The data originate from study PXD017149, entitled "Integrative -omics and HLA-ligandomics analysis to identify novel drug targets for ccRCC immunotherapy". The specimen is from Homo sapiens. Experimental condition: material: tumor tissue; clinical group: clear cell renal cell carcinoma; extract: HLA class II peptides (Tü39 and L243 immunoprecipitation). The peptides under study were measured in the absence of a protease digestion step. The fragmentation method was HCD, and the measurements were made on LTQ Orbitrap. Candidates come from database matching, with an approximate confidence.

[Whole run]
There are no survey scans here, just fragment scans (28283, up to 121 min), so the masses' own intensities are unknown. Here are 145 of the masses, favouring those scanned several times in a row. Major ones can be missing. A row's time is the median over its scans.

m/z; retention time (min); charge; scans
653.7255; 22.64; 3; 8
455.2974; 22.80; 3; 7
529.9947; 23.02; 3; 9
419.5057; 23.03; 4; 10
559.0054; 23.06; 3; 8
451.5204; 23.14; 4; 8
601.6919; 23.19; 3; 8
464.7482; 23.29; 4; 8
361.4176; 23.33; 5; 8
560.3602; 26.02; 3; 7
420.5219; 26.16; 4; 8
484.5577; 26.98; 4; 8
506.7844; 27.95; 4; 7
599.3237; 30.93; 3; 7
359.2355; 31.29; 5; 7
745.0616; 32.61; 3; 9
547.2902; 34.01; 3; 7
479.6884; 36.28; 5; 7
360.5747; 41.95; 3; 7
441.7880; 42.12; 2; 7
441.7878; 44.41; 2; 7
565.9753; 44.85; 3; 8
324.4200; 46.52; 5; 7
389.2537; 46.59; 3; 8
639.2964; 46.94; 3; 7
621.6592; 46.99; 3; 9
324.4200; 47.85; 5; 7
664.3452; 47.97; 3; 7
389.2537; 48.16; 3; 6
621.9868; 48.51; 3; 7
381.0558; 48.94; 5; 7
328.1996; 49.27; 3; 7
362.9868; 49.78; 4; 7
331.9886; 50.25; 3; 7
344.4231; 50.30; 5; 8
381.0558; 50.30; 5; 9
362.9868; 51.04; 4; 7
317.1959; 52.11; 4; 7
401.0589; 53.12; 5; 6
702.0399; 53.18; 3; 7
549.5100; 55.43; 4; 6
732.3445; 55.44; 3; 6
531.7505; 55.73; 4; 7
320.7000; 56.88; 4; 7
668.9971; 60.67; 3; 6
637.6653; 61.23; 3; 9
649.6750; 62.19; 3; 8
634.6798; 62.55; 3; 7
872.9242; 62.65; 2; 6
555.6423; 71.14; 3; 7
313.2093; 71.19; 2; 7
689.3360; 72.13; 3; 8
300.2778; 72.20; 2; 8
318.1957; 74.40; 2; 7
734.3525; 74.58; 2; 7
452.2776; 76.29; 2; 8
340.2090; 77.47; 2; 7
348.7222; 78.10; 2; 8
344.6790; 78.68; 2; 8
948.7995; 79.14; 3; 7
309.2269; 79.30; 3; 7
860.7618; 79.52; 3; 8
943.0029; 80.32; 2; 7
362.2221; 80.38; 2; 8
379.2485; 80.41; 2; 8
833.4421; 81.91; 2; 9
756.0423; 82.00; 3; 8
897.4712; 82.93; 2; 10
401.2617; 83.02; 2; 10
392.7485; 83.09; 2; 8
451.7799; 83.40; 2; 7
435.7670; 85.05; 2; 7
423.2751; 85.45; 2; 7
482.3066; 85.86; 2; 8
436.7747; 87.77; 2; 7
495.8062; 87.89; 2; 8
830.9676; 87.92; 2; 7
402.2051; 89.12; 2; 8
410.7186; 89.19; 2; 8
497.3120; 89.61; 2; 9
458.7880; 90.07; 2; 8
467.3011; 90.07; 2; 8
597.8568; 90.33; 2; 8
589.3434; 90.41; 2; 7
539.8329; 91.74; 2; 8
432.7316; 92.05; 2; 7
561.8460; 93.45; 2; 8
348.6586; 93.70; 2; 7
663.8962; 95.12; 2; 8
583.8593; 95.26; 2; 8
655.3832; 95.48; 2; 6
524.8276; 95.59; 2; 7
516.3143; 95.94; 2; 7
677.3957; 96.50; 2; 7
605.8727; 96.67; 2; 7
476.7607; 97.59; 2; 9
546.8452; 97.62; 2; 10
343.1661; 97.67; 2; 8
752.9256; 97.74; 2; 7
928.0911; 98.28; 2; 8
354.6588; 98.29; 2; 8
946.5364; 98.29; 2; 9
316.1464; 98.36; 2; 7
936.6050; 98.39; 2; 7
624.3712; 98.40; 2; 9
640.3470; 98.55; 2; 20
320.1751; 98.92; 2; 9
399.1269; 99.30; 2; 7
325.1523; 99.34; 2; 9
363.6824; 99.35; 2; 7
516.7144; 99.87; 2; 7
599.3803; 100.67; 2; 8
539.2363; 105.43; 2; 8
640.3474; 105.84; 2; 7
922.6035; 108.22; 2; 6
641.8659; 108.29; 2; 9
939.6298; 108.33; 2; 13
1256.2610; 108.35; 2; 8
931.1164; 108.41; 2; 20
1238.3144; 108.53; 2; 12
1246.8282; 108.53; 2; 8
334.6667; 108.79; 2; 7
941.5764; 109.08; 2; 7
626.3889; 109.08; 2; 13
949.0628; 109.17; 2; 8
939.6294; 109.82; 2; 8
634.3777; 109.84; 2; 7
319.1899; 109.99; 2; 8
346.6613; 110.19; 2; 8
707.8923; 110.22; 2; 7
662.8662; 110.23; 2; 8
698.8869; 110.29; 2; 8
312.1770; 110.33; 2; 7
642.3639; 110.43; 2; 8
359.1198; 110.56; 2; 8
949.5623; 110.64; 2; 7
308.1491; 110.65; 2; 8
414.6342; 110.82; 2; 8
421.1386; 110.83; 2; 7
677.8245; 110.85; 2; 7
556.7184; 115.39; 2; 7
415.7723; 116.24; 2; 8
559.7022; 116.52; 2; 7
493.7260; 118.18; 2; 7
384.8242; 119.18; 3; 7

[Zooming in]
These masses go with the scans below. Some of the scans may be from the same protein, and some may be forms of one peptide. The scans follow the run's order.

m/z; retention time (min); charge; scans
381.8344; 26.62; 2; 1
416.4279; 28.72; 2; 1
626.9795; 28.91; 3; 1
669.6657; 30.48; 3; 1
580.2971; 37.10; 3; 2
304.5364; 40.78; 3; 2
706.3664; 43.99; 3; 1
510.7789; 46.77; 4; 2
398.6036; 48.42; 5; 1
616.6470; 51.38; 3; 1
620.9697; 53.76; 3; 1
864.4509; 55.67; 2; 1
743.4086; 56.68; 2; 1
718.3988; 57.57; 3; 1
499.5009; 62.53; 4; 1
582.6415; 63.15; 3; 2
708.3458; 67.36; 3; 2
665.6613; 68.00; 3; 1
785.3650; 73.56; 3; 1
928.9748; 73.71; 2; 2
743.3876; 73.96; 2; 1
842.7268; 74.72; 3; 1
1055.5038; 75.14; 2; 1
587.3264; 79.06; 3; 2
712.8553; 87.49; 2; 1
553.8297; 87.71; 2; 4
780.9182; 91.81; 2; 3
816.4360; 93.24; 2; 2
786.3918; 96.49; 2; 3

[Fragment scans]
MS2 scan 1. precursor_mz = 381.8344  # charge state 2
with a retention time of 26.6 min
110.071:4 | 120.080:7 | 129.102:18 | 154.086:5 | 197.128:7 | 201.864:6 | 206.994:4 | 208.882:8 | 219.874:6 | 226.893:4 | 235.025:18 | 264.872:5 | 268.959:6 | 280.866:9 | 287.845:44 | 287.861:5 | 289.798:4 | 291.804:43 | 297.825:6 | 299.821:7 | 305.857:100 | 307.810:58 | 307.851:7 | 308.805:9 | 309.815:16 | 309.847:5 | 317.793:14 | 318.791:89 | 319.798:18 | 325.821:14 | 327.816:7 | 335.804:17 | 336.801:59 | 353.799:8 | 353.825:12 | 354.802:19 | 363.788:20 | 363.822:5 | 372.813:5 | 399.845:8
Fragment assignments: none
First choice: no confident match

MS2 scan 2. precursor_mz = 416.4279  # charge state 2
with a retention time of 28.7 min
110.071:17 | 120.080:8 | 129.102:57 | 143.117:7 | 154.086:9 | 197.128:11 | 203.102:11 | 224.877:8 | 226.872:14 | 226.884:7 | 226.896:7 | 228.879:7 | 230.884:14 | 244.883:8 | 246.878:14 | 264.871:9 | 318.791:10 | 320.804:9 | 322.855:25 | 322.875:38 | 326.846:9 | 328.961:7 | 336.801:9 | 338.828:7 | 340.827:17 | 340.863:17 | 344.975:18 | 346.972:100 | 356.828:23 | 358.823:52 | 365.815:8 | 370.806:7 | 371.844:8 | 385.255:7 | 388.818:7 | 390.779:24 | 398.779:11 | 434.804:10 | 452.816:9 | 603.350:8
Fragment assignments: none
First choice: no peptide assigned

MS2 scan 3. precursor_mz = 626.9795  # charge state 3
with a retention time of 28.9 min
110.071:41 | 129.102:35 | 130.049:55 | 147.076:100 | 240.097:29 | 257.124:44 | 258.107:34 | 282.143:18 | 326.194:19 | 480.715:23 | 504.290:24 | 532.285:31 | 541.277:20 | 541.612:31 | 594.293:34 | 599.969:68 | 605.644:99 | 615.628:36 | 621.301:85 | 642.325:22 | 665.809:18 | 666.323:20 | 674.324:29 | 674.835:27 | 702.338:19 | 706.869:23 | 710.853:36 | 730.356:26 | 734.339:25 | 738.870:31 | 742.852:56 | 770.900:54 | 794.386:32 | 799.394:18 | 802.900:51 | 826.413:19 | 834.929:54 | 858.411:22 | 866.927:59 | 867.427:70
Fragment assignments: 147.076 y1 +Q, 674.324 y10++, 742.852 y11++ +H, 799.394 y12++ +L, 282.143 b3 +(-17.03)-QAV, 532.285 b5 +LH, 674.835 b11++, 738.870 b12++ +Q, 802.900 b13++ +Q, 866.927 b14++ +Q, 130.049 y1-NH3, 257.124 y2-H2O, 258.107 y2-NH3, 642.325 y10-CH4SO++, 665.809 y10-NH3++, 710.853 y11-CH4SO++, 734.339 y11-NH3++, 666.323 b11-NH3++, 730.356 b12-NH3++, 794.386 b13-NH3++, 858.411 b14-NH3++, 504.290 a5, 605.644 precursor-CH4SO+++, 621.301 precursor-NH3+++, 110.071 imm H, 867.427 b14++ isotope
First choice: (-17.03)-QAVLHM(+15.99)EQRKQQQQQ
Chance of being right: 99%
Other candidates: none close
Protein: Nucleobindin-1 (NUCB1, Q02818)

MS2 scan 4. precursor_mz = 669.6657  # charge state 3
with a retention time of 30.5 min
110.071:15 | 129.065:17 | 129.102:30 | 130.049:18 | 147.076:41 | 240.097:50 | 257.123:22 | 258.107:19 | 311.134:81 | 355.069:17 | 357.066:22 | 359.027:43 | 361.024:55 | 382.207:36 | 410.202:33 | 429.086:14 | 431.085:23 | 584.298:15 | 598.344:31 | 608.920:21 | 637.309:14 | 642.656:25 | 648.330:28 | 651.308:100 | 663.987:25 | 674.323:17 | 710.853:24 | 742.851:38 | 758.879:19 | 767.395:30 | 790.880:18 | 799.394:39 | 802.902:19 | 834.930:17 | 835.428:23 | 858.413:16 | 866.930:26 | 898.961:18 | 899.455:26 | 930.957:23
Against scan 3, the neutral mass is about 128.06 Da heavier. The peaks in common include that scan's y1, y10++, y11++ and y12++. Shifted by that mass, divided by the ion's charge: scan 3's b3 to 410.202 (b4 here), b12++ to 802.902 (b13++ here), b13++ to 866.930 (b14++ here), b14++ to 930.957 (b15++ here).
Fragment assignments: 147.076 y1 +Q, 674.323 y10++, 742.851 y11++ +H, 799.394 y12++ +L, 240.097 b2 +(-17.03)-QQ, 311.134 b3 +A, 410.202 b4 +V, 802.902 b13++, 866.930 b14++ +Q, 930.957 b15++ +Q, 129.065 y1-H2O, 130.049 y1-NH3, 257.123 y2-H2O, 258.107 y2-NH3, 710.853 y11-CH4SO++, 767.395 y12-CH4SO++, 790.880 y12-NH3++, 858.413 b14-NH3++, 382.207 a4, 648.330 precursor-CH4SO+++, 663.987 precursor-NH3+++, 110.071 imm H
First choice: (-17.03)-QQAVLHM(+15.99)EQRKQQQQQ
Chance of being right: 99%
Other candidates: none close
Protein: Nucleobindin-1 (NUCB1, Q02818)

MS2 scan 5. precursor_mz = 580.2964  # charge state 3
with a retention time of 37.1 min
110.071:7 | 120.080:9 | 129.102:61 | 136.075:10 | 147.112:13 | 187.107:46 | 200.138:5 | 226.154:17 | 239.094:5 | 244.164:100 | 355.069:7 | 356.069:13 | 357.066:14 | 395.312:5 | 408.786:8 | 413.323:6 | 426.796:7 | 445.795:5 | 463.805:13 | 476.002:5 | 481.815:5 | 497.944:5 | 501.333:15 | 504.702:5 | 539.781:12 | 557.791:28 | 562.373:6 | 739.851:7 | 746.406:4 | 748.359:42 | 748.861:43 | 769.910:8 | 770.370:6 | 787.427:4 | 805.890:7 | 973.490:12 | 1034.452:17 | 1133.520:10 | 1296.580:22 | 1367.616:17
Fragment assignments: 147.112 y1 +K, 244.164 y2 +P, 770.370 y13++, 805.890 y14++ +A, 200.138 b2 +KA, 748.359 b13++, 129.102 y1-H2O, 226.154 y2-H2O, 739.851 b13-NH3++, 120.080 imm F, 136.075 imm Y, 748.861 b13++ isotope
First choice: KAYVFERDQSVGDPK
Chance of being right: 90%
Other candidates: none close
Protein: Lysosome membrane protein 2 (SCARB2, Q14108)

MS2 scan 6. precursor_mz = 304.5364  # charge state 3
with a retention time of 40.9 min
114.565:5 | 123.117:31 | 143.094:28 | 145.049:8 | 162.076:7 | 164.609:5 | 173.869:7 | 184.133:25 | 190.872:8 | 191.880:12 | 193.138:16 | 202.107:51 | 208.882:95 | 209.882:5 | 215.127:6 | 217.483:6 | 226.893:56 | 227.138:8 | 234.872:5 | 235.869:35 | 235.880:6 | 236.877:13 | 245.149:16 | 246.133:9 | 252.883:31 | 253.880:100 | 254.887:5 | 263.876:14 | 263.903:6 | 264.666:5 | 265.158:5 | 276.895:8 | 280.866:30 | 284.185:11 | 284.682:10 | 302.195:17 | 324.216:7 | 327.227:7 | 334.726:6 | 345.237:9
Fragment assignments: none
First choice: unidentified

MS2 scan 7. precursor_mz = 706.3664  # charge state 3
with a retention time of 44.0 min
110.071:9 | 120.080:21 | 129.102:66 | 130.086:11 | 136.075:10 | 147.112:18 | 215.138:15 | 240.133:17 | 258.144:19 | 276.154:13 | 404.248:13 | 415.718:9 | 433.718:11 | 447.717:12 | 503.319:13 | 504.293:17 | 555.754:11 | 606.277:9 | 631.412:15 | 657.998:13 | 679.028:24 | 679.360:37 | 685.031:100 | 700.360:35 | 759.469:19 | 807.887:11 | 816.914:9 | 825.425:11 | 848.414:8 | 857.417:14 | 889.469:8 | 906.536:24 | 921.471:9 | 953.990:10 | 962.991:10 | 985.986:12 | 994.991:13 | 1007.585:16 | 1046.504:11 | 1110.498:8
Fragment assignments: 147.112 y1 +K, 276.154 y2 +E, 404.248 y3 +K, 503.319 y4 +V, 631.412 y5 +K, 759.469 y6 +Q, 906.536 y7 +F, 1007.585 y8 +T, 504.293 y8++, 994.991 y15++, 447.717 b6++, 1110.498 b8 +SE, 555.754 b8++, 606.277 b9++ +T, 807.887 b12++ +FQK, 857.417 b13++ +V, 921.471 b14++ +K, 985.986 b15++ +E, 129.102 y1-H2O, 130.086 y1-NH3, 258.144 y2-H2O, 962.991 y15-CH4SO++, 1046.504 b8-CH4SO, 848.414 b13-H2O++, 685.031 precursor-CH4SO+++, 700.360 precursor-H2O+++, 120.080 imm F
First choice: KM(+15.99)REWFSETFQKVKEK
Chance of being right: 98%
Other candidates: none close
Protein: Apolipoprotein C-I (APOC1, P02654)

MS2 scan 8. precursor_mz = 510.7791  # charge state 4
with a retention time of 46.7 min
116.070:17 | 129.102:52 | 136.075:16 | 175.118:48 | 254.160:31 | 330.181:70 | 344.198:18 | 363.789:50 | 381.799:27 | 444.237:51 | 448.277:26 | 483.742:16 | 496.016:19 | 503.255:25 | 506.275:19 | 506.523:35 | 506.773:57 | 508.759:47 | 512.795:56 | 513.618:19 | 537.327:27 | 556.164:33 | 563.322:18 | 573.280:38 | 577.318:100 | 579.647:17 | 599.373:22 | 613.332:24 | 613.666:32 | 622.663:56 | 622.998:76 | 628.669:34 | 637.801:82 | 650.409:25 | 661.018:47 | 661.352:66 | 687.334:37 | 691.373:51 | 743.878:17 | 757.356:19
Fragment assignments: 175.118 y1 +R, 503.255 y4 +AQE, 330.181 y5++ +R, 444.237 y7++ +LD, 508.759 y8++ +E, 573.280 y9++ +E, 637.801 y10++ +E, 687.334 y11++ +V, 743.878 y12++ +L, 628.669 y15+++ +RIQ, 448.277 b7++, 512.795 b8++ +E, 577.318 b9++ +E, 691.373 b11++ +LD, 579.647 b14+++ +RAQ, 622.663 b15+++ +E, 757.356 y6-NH3, 537.327 b4-NH3, 650.409 b5-NH3, 506.275 precursor-H2O++++, 506.523 precursor-NH3++++, 506.773 precursor-NH3++++ isotope, 622.998 b15+++ isotope
First choice: RRIQLVEEELDRAQER
Chance of being right: 99%
Other candidates: none close
Protein: Tropomyosin beta chain (TPM2, P07951) (or a close relative)

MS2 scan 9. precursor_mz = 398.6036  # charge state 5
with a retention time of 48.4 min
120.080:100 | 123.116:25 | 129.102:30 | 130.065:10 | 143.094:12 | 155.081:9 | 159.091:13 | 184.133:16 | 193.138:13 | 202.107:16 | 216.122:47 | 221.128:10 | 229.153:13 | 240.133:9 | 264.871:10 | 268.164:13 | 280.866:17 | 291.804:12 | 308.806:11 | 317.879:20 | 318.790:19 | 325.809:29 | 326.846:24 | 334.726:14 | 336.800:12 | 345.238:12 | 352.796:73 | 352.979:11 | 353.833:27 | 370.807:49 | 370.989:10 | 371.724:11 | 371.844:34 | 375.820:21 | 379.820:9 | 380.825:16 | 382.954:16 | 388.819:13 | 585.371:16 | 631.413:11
Fragment assignments: 631.413 y5, 129.102 y1-H2O, 371.724 y6-NH3++, 120.080 imm F, 159.091 imm W
First choice: M(+15.99)REWFSETFQKVKEK
Chance of being right: 60%
Other candidates: none close
Protein: Apolipoprotein C-I (APOC1, P02654), if the peptide is right

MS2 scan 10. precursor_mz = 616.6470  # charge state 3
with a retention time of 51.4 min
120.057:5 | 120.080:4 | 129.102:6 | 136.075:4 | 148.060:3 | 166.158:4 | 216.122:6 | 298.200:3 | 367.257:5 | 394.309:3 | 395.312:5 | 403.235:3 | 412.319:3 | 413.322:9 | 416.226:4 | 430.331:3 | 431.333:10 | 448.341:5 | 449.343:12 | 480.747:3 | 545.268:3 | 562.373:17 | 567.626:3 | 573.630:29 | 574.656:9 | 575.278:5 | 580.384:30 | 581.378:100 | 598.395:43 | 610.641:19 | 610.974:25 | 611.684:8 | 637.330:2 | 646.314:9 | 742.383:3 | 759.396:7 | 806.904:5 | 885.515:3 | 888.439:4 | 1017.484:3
Fragment assignments: 148.060 y1 +E, 575.278 y5, 646.314 y6 +A, 759.396 y7 +L, 888.439 y8 +E, 1017.484 y9 +E, 573.630 y14+++, 416.226 b6++, 480.747 b7++ +E, 545.268 b8++ +E, 637.330 b10++ +LA, 806.904 b13-NH3++, 610.641 precursor-H2O+++, 610.974 precursor-NH3+++, 120.080 imm F
First choice: ELRRFEEELAAREAE
Chance of being right: 90%
Other candidates: none close
Protein: Nucleobindin-1 (NUCB1, Q02818)

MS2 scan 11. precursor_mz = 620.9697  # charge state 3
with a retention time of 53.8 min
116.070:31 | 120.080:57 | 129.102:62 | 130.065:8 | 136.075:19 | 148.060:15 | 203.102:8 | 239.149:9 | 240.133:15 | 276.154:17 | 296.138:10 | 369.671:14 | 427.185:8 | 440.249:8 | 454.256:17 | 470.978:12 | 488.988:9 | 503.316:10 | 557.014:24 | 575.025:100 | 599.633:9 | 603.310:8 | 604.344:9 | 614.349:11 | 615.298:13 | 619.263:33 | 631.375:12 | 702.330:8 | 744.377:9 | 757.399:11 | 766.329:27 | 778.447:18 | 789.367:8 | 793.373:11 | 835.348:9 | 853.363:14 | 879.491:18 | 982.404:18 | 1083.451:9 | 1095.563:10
Fragment assignments: 148.060 y1 +E, 276.154 y2 +K, 503.316 y4 +KV, 631.375 y5 +Q, 778.447 y6 +F, 879.491 y7 +T, 440.249 y7++, 1095.563 y9 +SE, 619.263 b4, 766.329 b5 +F, 853.363 b6 +S, 427.185 b6++, 982.404 b7 +E, 1083.451 b8 +T, 793.373 b12++, 614.349 y5-NH3, 702.330 b5-CH4SO, 789.367 b6-CH4SO, 835.348 b6-H2O, 599.633 precursor-CH4SO+++, 615.298 precursor-NH3+++, 120.080 imm F
First choice: M(+15.99)REWFSETFQKVKE
Chance of being right: 99%
Other candidates: none close
Protein: Apolipoprotein C-I (APOC1, P02654)

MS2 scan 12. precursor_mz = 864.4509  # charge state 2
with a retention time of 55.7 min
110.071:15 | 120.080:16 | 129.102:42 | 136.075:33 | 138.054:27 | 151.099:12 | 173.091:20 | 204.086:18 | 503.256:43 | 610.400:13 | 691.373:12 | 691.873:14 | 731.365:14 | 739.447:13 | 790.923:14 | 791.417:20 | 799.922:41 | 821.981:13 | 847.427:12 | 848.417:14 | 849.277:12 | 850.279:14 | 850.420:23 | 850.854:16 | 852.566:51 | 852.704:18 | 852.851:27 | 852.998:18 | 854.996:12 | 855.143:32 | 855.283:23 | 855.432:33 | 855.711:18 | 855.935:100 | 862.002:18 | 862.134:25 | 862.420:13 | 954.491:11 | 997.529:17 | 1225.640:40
Fragment assignments: 503.256 y4, 731.365 y6 +LD, 610.400 b5, 739.447 b6 +E, 997.529 b8 +EE, 1225.640 b10 +LD, 691.373 b11++ +R, 790.923 b13++ +AQ, 855.935 precursor-NH3++, 691.873 b11++ isotope, 791.417 b13++ isotope
First choice: RIQLVEEELDRAQE
Chance of being right: 90%
Other candidates: none close
Protein: Tropomyosin beta chain (TPM2, P07951) (or a close relative)

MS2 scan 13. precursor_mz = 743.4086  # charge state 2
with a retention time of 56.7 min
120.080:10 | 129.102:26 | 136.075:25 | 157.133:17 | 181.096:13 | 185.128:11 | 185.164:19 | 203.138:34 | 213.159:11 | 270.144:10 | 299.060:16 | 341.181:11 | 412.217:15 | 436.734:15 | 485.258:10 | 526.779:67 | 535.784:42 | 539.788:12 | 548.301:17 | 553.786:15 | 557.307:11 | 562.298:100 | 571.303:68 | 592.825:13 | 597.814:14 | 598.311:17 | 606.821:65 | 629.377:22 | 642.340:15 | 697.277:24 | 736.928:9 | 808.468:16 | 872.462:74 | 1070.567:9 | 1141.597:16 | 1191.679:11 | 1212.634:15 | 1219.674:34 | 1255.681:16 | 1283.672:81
Fragment assignments: 203.138 y2 +IA, 629.377 b5, 872.462 b7 +NE, 436.734 b7++, 485.258 b8++ +P, 1070.567 b9 +T, 535.784 b9++, 1141.597 b10 +A, 571.303 b10++, 1212.634 b11 +A, 606.821 b11++, 1283.672 b12 +A, 642.340 b12++, 185.128 y2-H2O, 808.468 b7-CH4SO, 526.779 b9-H2O++, 562.298 b10-H2O++, 597.814 b11-H2O++, 598.311 b11-NH3++, 1219.674 b12-CH4SO, 1255.681 a12, 270.144 internal PTA, 341.181 internal PTAA, 412.217 internal PTAAA
First choice: VM(+15.99)RIINEPTAAAIA
Chance of being right: 99%
Other candidates: none close
Protein: Endoplasmic reticulum chaperone BiP (HSPA5, P11021)

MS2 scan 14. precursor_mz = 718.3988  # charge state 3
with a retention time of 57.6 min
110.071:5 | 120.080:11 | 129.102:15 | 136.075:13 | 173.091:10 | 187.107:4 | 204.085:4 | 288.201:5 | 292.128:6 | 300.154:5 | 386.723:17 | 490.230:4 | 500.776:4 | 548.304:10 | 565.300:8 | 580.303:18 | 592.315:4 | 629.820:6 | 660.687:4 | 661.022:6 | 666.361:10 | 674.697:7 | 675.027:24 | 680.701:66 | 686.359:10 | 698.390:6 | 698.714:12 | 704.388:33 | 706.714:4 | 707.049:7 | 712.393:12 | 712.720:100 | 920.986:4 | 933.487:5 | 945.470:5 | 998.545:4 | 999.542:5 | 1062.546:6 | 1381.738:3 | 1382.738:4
Relative to scan 8, this peptide measures about 113.09 Da heavier. Shifted by that mass, divided by the ion's charge: that scan's y1 to 288.201 (y2 here), y5++ to 386.723 (y6++ here), y7++ to 500.776 (y8++ here), y8++ to 565.300 (y9++ here), y9++ to 629.820 (y10++ here).
Fragment assignments: 288.201 y2 +RL, 386.723 y6++, 500.776 y8++ +LD, 565.300 y9++ +E, 629.820 y10++ +E, 920.986 y15++, 666.361 y16+++ +R, 1381.738 b11, 933.487 b15++, 712.393 precursor-H2O+++, 712.720 precursor-NH3+++, 1382.738 b11 isotope
First choice: RRIQLVEEELDRAQERL
Chance of being right: 90%
Other candidates: none close
Protein: Tropomyosin beta chain (TPM2, P07951) (or a close relative)

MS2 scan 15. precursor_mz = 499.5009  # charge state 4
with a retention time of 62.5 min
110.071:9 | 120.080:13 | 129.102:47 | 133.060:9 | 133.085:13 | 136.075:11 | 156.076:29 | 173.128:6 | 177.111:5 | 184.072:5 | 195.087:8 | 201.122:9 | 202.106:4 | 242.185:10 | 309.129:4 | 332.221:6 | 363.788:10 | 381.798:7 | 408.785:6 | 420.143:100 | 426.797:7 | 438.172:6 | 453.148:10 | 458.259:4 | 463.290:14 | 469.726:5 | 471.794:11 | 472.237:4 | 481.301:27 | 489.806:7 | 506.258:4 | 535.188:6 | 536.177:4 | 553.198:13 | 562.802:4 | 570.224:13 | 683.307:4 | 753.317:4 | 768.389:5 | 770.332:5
Fragment assignments: 133.060 y1 +N, 570.224 y5, 683.307 y6 +L, 770.332 y7 +S, 242.185 b2 +LK, 458.259 b4 +TD, 768.389 b6 +FY, 506.258 b8++ +KD, 562.802 b9++ +L, 553.198 y5-NH3, 753.317 y7-NH3, 309.129 internal GHN, 438.172 internal GHNE, 110.071 imm H, 120.080 imm F, 136.075 imm Y
First choice: LKTDFYKDLTSLGHNEN
Chance of being right: 99%
Other candidates: none close
Protein: Complement component C6 (C6, P13671)

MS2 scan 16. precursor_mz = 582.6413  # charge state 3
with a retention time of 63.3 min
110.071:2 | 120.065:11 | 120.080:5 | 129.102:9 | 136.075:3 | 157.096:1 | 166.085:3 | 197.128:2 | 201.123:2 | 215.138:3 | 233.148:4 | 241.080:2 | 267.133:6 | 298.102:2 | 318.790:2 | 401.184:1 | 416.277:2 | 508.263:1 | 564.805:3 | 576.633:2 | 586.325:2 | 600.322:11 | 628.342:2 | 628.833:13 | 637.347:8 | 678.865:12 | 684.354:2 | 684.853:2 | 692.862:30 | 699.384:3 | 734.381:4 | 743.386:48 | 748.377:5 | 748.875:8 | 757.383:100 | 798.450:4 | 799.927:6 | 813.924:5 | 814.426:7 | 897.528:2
Fragment assignments: 120.065 y1 +T, 233.148 y2 +I, 508.263 b7++, 564.805 b8++ +L, 600.322 b9++ +A, 628.833 b10++ +G, 692.862 b11++ +Q, 757.383 b12++ +E, 813.924 b13++ +I, 215.138 y2-H2O, 814.426 y8-H2O, 684.354 b11-NH3++, 748.377 b12-H2O++, 748.875 b12-NH3++, 576.633 precursor-H2O+++, 684.853 b11-NH3++ isotope
First choice: QTRRWWTLAGQEIT
Chance of being right: 99%
Other candidates: none close
Protein: Stabilin-1 (STAB1, Q9NY15)

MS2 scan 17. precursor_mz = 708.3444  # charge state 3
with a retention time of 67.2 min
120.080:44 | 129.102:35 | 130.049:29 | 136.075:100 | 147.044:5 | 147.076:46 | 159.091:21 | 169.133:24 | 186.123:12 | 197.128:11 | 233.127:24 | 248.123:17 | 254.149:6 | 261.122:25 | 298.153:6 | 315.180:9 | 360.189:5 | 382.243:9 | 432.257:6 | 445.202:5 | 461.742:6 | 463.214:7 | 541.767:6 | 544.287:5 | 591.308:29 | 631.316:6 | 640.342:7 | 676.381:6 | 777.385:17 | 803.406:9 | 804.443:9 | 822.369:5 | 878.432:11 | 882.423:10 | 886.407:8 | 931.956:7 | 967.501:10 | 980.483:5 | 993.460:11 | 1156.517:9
Fragment assignments: 147.076 y1 +Q, 248.123 y2 +T, 463.214 y4 +QS, 591.308 y5 +K, 777.385 y6 +W, 878.432 y7 +T, 993.460 y8 +D, 1156.517 y9 +Y, 882.423 y14++, 931.956 y15++ +V, 980.483 y16++ +P, 261.122 b2 +YP, 360.189 b3 +V, 967.501 b8, 130.049 y1-NH3, 445.202 y4-H2O, 233.127 a2, 169.133 internal PV-CO, 186.123 internal GK, 197.128 internal PV, 254.149 internal PVG, 315.180 internal WK, 382.243 internal PVGK, 432.257 internal VGKF, 544.287 internal TWKQ, 676.381 internal PVGKFF, 120.080 imm F, 136.075 imm Y, 159.091 imm W
First choice: YPVGKFFQYDTWKQSTQ
Chance of being right: 99%
Other candidates: none close
Protein: Insulin-like growth factor 2 (IGF2, P01344)

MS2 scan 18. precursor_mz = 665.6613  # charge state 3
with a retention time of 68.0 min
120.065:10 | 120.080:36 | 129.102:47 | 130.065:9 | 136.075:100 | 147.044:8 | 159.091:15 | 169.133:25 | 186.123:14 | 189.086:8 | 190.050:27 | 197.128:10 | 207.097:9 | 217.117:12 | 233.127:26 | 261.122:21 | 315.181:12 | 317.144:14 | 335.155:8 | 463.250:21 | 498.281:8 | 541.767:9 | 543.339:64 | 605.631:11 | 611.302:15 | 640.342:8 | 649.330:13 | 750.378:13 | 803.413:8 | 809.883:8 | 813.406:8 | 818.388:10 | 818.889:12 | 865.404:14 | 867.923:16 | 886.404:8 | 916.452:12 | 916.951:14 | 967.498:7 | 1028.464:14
Against scan 17, this peptide measures about 128.05 Da lighter. Shared peaks include scan 17's b2 and b8. Moved by the same mass: scan 17's y4 to 335.155 (y3 here), y5 to 463.250 (y4 here), y6 to 649.330 (y5 here), y7 to 750.378 (y6 here), y8 to 865.404 (y7 here).
Fragment assignments: 120.065 y1 +T, 207.097 y2 +S, 335.155 y3 +Q, 463.250 y4 +K, 649.330 y5 +W, 750.378 y6 +T, 865.404 y7 +D, 1028.464 y8 +Y, 818.388 y13++, 867.923 y14++ +V, 916.452 y15++ +P, 611.302 y15+++, 261.122 b2 +YP, 967.498 b8, 189.086 y2-H2O, 317.144 y3-H2O, 809.883 y13-NH3++, 233.127 a2, 169.133 internal PV-CO, 186.123 internal GK, 197.128 internal PV, 315.181 internal WK, 120.080 imm F, 136.075 imm Y, 159.091 imm W, 818.889 y13++ isotope, 916.951 y15++ isotope
First choice: YPVGKFFQYDTWKQST
Chance of being right: 99%
Other candidates: none close
Protein: Insulin-like growth factor 2 (IGF2, P01344)

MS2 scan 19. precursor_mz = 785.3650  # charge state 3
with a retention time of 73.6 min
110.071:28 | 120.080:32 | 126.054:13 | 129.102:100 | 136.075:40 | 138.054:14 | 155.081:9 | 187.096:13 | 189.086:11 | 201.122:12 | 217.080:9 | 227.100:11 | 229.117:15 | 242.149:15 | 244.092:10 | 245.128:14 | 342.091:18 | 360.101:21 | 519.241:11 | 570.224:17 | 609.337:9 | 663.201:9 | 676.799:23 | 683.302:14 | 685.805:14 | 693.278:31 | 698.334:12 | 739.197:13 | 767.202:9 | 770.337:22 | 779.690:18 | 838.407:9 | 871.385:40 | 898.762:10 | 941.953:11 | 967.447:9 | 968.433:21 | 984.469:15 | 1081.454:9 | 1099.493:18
Against scan 15, the neutral mass is about 359.10 Da heavier. Shared peaks include that scan's y5, y6 and y7. Shifted by that mass, divided by the ion's charge: that scan's b8++ to 685.805 (b11++ here).
Fragment assignments: 570.224 y5, 683.302 y6 +L, 770.337 y7 +S, 871.385 y8 +T, 984.469 y9 +L, 1099.493 y10 +D, 360.101 b3 +EDD, 685.805 b11++, 244.092 y2-H2O, 967.447 y9-NH3, 342.091 b3-H2O, 676.799 b11-H2O++, 217.080 a2, 779.690 precursor-NH3+++, 189.086 internal TS, 201.122 internal SL, 229.117 internal DL, 110.071 imm H, 120.080 imm F, 136.075 imm Y
First choice: EDDLKTDFYKDLTSLGHNEN
Chance of being right: 90%
Other candidates: none close
Protein: Complement component C6 (C6, P13671)

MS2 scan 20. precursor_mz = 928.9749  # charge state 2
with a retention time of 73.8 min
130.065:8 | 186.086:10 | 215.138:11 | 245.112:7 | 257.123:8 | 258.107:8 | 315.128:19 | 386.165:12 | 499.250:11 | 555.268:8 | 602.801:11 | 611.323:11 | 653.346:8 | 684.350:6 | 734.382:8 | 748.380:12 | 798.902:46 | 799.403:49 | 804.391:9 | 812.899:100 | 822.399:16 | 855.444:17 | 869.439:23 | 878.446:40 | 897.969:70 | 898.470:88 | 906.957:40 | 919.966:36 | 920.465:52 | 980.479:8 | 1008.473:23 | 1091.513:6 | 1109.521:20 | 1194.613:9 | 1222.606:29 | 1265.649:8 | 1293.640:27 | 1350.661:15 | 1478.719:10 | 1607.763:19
Compared with scan 16, the neutral mass is about 111.03 Da heavier. Shifted by that mass, divided by the ion's charge: that scan's b10++ to 684.350 (b11++ here), b11++ to 748.380 (b12++ here), b12++ to 812.899 (b13++ here), b13++ to 869.439 (b14++ here).
Fragment assignments: 653.346 b5, 684.350 b11++, 748.380 b12++ +Q, 812.899 b13++ +E, 869.439 b14++ +I, 215.138 y2-H2O, 822.399 b6-NH3, 1008.473 b7-NH3, 1109.521 b8-NH3, 555.268 b8-NH3++, 1222.606 b9-NH3, 1293.640 b10-NH3, 1350.661 b11-NH3, 1478.719 b12-NH3, 1607.763 b13-NH3, 804.391 b13-NH3++, 919.966 precursor-H2O++, 920.465 precursor-NH3++, 186.086 internal GQ, 257.123 internal AGQ, 258.107 internal QE, 315.128 internal GQE, 386.165 internal AGQE
First choice: (-17.03)-QQTRRWWTLAGQEIT
Chance of being right: 90%
Other candidates: none close
Protein: Stabilin-1 (STAB1, Q9NY15)

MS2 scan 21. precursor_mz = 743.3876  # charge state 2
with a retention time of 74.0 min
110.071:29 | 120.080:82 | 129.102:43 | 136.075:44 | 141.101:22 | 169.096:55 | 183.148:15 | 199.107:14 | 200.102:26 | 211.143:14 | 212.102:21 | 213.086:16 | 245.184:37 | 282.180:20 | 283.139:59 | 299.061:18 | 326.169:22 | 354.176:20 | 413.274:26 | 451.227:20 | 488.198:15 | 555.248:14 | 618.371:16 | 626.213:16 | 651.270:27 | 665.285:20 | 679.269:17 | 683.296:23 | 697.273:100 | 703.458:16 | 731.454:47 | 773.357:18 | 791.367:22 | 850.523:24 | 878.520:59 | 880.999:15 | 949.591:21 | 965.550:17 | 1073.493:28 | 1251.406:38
Fragment assignments: 245.184 y2 +IL, 413.274 y4 +PA, 200.102 b2 +AQ, 791.367 b8, 1073.493 b11 +PAN, 283.139 b3-H2O, 354.176 b4-H2O, 773.357 b8-H2O, 282.180 internal PAI, 451.227 internal PANPA, 120.080 imm F
First choice: AQTAFSANPANPAIL
Chance of being right: 90%
Other candidates: none close
Protein: Syntenin-1 (SDCBP, O00560)

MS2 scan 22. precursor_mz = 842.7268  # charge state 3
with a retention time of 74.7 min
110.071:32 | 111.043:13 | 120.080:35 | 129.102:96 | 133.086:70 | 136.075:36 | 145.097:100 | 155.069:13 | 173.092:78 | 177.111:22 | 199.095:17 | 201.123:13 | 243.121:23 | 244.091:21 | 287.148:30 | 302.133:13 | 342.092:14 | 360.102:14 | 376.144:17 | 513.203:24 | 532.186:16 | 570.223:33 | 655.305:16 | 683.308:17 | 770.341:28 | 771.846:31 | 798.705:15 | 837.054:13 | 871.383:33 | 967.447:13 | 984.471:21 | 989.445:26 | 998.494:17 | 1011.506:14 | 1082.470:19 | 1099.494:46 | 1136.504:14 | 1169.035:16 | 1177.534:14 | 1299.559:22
Relative to scan 19, the neutral mass is about 172.09 Da heavier. The peaks in common include scan 19's y5, y6, y7, y8, y9 and y10. Shifted by that mass, divided by the ion's charge: scan 19's b3 to 532.186 (b5 here), b11++ to 771.846 (b13++ here).
Fragment assignments: 376.144 y3 +NEN, 513.203 y4 +H, 570.223 y5 +G, 683.308 y6 +L, 770.341 y7 +S, 871.383 y8 +T, 984.471 y9 +L, 1099.494 y10 +D, 1177.534 y20++, 173.092 b2 +TA, 302.133 b3 +E, 532.186 b5 +DD, 989.445 b9, 1136.504 b10 +F, 1299.559 b11 +Y, 771.846 b13++ +KD, 244.091 y2-H2O, 967.447 y9-NH3, 1082.470 y10-NH3, 145.097 a2, 837.054 precursor-NH3+++, 201.123 internal SL, 342.092 internal EDD-H2O, 360.102 internal EDD, 110.071 imm H, 120.080 imm F, 136.075 imm Y
First choice: TAEDDLKTDFYKDLTSLGHNEN
Chance of being right: 99%
Other candidates: none close
Protein: Complement component C6 (C6, P13671)

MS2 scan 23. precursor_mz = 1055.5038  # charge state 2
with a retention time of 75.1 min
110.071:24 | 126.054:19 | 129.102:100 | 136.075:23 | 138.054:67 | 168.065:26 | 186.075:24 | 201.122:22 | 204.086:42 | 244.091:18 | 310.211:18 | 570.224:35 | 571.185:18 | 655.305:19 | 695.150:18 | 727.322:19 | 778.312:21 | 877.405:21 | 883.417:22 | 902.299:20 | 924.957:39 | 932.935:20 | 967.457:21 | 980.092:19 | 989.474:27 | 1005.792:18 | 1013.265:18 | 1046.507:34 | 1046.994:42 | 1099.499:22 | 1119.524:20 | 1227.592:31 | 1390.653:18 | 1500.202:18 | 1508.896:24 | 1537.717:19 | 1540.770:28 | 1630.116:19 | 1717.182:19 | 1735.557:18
Fragment assignments: 570.224 y5, 1099.499 y10, 1227.592 y11 +K, 1390.653 y12 +Y, 1537.717 y13 +F, 877.405 y15++ +TD, 883.417 b7, 1540.770 b13, 924.957 b16++ +GHN, 989.474 b17++ +E, 244.091 y2-H2O, 932.935 y16-NH3++, 201.122 a2, 1046.507 precursor-H2O++, 1046.994 precursor-NH3++, 110.071 imm H, 136.075 imm Y
First choice: DLKTDFYKDLTSLGHNEN
Chance of being right: 90%
Other candidates: none close
Protein: Complement component C6 (C6, P13671)

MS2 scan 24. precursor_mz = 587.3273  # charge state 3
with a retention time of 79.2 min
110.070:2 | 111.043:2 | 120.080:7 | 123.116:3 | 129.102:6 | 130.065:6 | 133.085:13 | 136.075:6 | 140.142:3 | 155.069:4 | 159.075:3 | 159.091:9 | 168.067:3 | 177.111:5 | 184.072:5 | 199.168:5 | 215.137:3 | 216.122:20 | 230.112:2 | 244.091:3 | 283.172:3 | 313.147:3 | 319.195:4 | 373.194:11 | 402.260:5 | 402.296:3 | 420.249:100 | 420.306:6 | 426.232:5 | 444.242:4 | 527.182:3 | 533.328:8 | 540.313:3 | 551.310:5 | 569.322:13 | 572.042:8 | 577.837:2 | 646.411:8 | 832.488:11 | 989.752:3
Fragment assignments: 319.195 y3 +TAK, 420.249 y4 +T, 533.328 y5 +L, 646.411 y6 +L, 832.488 y7 +W, 159.075 b2 +TG, 230.112 b3 +A, 444.242 b5 +TL, 129.102 y1-H2O, 313.147 b4-H2O, 426.232 b5-H2O, 215.137 internal TL, 244.091 internal NE, 159.091 imm W
First choice: TGATLINEQWLLTTAK
Chance of being right: 99%
Other candidates: none close
Protein: Haptoglobin (HP, P00738) (or a close relative)

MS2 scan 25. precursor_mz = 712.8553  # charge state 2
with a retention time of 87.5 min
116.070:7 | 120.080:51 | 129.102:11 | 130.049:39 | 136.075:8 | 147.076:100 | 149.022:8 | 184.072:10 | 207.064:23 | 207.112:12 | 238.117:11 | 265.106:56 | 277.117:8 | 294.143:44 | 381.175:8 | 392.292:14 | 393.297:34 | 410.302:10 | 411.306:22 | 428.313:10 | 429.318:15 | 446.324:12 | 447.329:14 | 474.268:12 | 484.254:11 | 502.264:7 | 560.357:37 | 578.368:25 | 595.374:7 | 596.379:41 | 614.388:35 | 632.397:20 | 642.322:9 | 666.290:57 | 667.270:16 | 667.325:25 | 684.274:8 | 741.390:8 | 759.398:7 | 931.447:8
Fragment assignments: 147.076 y1 +Q, 294.143 y2 +F, 381.175 y3 +S, 502.264 b5, 759.398 b8 +SAV, 931.447 b10 +DG, 130.049 y1-NH3, 277.117 y2-NH3, 238.117 b3-H2O, 484.254 b5-H2O, 642.322 b7-H2O, 741.390 b8-H2O, 474.268 a5, 120.080 imm F
First choice: GPTFVSAVDGLSFQ
Chance of being right: 90%
Other candidates: none close
Protein: HLA class II histocompatibility antigen, DM alpha chain (HLA-DMA, P28067)

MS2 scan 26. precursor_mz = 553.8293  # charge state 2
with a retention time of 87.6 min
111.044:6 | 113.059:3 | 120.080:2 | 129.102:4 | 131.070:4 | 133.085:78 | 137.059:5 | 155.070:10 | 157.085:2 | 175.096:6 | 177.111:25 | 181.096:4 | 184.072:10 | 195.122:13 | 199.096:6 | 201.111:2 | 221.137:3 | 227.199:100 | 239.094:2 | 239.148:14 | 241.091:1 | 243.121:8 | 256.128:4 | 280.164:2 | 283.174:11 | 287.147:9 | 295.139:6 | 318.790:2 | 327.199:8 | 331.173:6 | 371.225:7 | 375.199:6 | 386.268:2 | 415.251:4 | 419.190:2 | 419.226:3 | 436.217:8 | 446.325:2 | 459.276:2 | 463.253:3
Fragment assignments: none
First choice: unassigned

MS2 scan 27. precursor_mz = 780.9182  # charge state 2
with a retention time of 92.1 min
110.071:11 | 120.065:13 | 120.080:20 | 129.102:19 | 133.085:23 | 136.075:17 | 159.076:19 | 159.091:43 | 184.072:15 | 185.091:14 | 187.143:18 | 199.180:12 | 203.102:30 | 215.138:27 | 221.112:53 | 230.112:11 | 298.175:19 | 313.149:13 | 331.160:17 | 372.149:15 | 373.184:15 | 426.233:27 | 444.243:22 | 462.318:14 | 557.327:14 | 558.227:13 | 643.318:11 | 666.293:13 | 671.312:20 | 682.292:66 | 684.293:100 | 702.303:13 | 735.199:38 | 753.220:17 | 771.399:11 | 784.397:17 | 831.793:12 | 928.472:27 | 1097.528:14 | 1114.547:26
Compared with scan 24, this peptide measures about 199.14 Da lighter. Recurring here: that scan's b2, b3 and b5. Shifted by that mass: scan 24's y4 to 221.112 (y2 here).
Fragment assignments: 120.065 y1 +T, 221.112 y2 +T, 159.076 b2 +TG, 230.112 b3 +A, 331.160 b4 +T, 444.243 b5 +L, 557.327 b6 +I, 928.472 b9 +NEQ, 1114.547 b10 +W, 203.102 y2-H2O, 313.149 b4-H2O, 426.233 b5-H2O, 1097.528 b10-NH3, 372.149 internal NEQ, 558.227 internal NEQW, 159.091 imm W
First choice: TGATLINEQWLLTT
Chance of being right: 99%
Other candidates: none close
Protein: Haptoglobin (HP, P00738) (or a close relative)

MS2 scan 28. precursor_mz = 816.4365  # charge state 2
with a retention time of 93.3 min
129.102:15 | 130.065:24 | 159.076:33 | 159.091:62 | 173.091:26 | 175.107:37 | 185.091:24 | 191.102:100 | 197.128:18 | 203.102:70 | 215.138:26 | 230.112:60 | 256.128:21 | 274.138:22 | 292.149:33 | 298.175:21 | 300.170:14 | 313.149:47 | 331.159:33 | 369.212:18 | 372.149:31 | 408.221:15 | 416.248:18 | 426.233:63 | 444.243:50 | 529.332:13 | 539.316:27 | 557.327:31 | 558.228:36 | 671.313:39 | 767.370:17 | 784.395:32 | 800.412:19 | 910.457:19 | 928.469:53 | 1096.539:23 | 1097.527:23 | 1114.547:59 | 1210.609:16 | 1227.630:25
Compared with scan 27, the neutral mass is about 71.04 Da heavier. Shared peaks include that scan's b2, b3, b4, b5, b6, b9 and b10. Moved by the same mass: that scan's y1 to 191.102 (y2 here), y2 to 292.149 (y3 here).
Fragment assignments: 191.102 y2 +TA, 292.149 y3 +T, 159.076 b2 +TG, 230.112 b3 +A, 331.159 b4 +T, 444.243 b5 +L, 557.327 b6 +I, 800.412 b8 +NE, 928.469 b9 +Q, 1114.547 b10 +W, 1227.630 b11 +L, 173.091 y2-H2O, 274.138 y3-H2O, 313.149 b4-H2O, 426.233 b5-H2O, 539.316 b6-H2O, 910.457 b9-H2O, 1096.539 b10-H2O, 1097.527 b10-NH3, 1210.609 b11-NH3, 416.248 a5, 529.332 a6, 175.107 internal TT-CO, 185.091 internal TT-H2O, 197.128 internal TL-H2O, 203.102 internal TT, 215.138 internal TL, 300.170 internal WL, 372.149 internal NEQ, 558.228 internal NEQW, 159.091 imm W
First choice: TGATLINEQWLLTTA
Chance of being right: 99%
Other candidates: none close
Protein: Haptoglobin (HP, P00738) (or a close relative)

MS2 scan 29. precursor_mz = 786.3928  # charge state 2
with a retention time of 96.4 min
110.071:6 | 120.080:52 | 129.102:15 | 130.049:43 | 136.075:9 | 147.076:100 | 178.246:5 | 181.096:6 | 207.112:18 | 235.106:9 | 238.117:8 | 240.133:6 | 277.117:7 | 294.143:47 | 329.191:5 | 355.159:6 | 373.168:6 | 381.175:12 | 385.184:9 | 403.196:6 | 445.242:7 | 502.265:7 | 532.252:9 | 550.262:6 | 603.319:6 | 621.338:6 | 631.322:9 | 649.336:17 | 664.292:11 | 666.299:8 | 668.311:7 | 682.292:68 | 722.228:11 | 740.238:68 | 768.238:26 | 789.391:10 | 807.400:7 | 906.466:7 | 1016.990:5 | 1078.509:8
Relative to scan 25, the neutral mass is about 147.07 Da heavier. Shared peaks include that scan's y1, y2 and y3. Moved by the same mass: that scan's b5 to 649.336 (b6 here), b8 to 906.466 (b9 here), b10 to 1078.509 (b11 here).
Fragment assignments: 147.076 y1 +Q, 294.143 y2 +F, 381.175 y3 +S, 666.299 y6 +DGL, 403.196 b4, 550.262 b5 +F, 649.336 b6 +V, 807.400 b8 +SA, 906.466 b9 +V, 1078.509 b11 +DG, 130.049 y1-NH3, 277.117 y2-NH3, 385.184 b4-H2O, 532.252 b5-H2O, 631.322 b6-H2O, 789.391 b8-H2O, 621.338 a6, 207.112 internal SF-CO, 235.106 internal SF, 373.168 internal SAVD, 445.242 internal PTFV, 120.080 imm F
First choice: FGPTFVSAVDGLSFQ
Chance of being right: 99%
Other candidates: none close
Protein: HLA class II histocompatibility antigen, DM alpha chain (HLA-DMA, P28067)

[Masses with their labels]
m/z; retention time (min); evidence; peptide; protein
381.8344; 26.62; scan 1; no label; -
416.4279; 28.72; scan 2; no label; -
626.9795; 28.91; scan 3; (-17.03)-QAVLHM(+15.99)EQRKQQQQQ; NUCB1
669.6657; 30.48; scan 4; (-17.03)-QQAVLHM(+15.99)EQRKQQQQQ; NUCB1
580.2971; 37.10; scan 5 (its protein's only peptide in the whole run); KAYVFERDQSVGDPK; SCARB2 (rests on one peptide)
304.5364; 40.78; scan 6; no label; -
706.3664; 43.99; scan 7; KM(+15.99)REWFSETFQKVKEK; APOC1
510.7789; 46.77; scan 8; RRIQLVEEELDRAQER; TPM2 (or a close relative)
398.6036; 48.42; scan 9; M(+15.99)REWFSETFQKVKEK (uncertain); APOC1, if the peptide is right
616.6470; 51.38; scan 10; ELRRFEEELAAREAE; NUCB1
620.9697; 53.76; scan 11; M(+15.99)REWFSETFQKVKE; APOC1
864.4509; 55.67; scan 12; RIQLVEEELDRAQE; TPM2 (or a close relative)
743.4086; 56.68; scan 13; VM(+15.99)RIINEPTAAAIA; HSPA5
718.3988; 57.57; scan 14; RRIQLVEEELDRAQERL; TPM2 (or a close relative)
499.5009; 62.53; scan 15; LKTDFYKDLTSLGHNEN; C6
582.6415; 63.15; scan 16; QTRRWWTLAGQEIT; STAB1
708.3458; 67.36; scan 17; YPVGKFFQYDTWKQSTQ; IGF2
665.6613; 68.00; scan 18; YPVGKFFQYDTWKQST; IGF2
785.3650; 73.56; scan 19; EDDLKTDFYKDLTSLGHNEN; C6
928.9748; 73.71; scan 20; (-17.03)-QQTRRWWTLAGQEIT; STAB1
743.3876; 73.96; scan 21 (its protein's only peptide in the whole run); AQTAFSANPANPAIL; SDCBP (rests on one peptide)
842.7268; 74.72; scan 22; TAEDDLKTDFYKDLTSLGHNEN; C6
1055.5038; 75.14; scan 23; DLKTDFYKDLTSLGHNEN; C6
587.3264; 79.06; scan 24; TGATLINEQWLLTTAK; HP (or a close relative)
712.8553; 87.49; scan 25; GPTFVSAVDGLSFQ; HLA-DMA
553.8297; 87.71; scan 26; no label; -
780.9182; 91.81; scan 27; TGATLINEQWLLTT; HP (or a close relative)
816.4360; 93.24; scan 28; TGATLINEQWLLTTA; HP (or a close relative)
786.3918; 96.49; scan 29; FGPTFVSAVDGLSFQ; HLA-DMA

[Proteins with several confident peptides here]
- Scans 3, 4 and 10: 3 peptides of Nucleobindin-1 (NUCB1, Q02818). These scans cover residues 346-360 and 390-405 of its 461 residues.
- Scans 7 and 11: 2 peptides of Apolipoprotein C-I (APOC1, P02654). These scans cover residues 63-78 of its 83 residues. Scan 9 may belong here too.
- Scans 8, 12 and 14: 3 peptides of Tropomyosin beta chain (TPM2, P07951). These scans cover residues 90-106 of its 284 residues. Each could also come from a close relative.
- Scans 15, 19, 22 and 23: 4 peptides of Complement component C6 (C6, P13671). These scans cover residues 245-266 of its 934 residues.
- Scans 16 and 20: 2 peptides of Stabilin-1 (STAB1, Q9NY15). These scans cover residues 438-452 of its 2570 residues.
- Scans 17 and 18: 2 peptides of Insulin-like growth factor 2 (IGF2, P01344). These scans cover residues 108-124 of its 180 residues.
- Scans 24, 27 and 28: 3 peptides of Haptoglobin (HP, P00738). These scans cover residues 187-202 of its 406 residues. Each could also come from a close relative.
- Scans 25 and 29: 2 peptides of HLA class II histocompatibility antigen, DM alpha chain (HLA-DMA, P28067). These scans cover residues 171-185 of its 261 residues.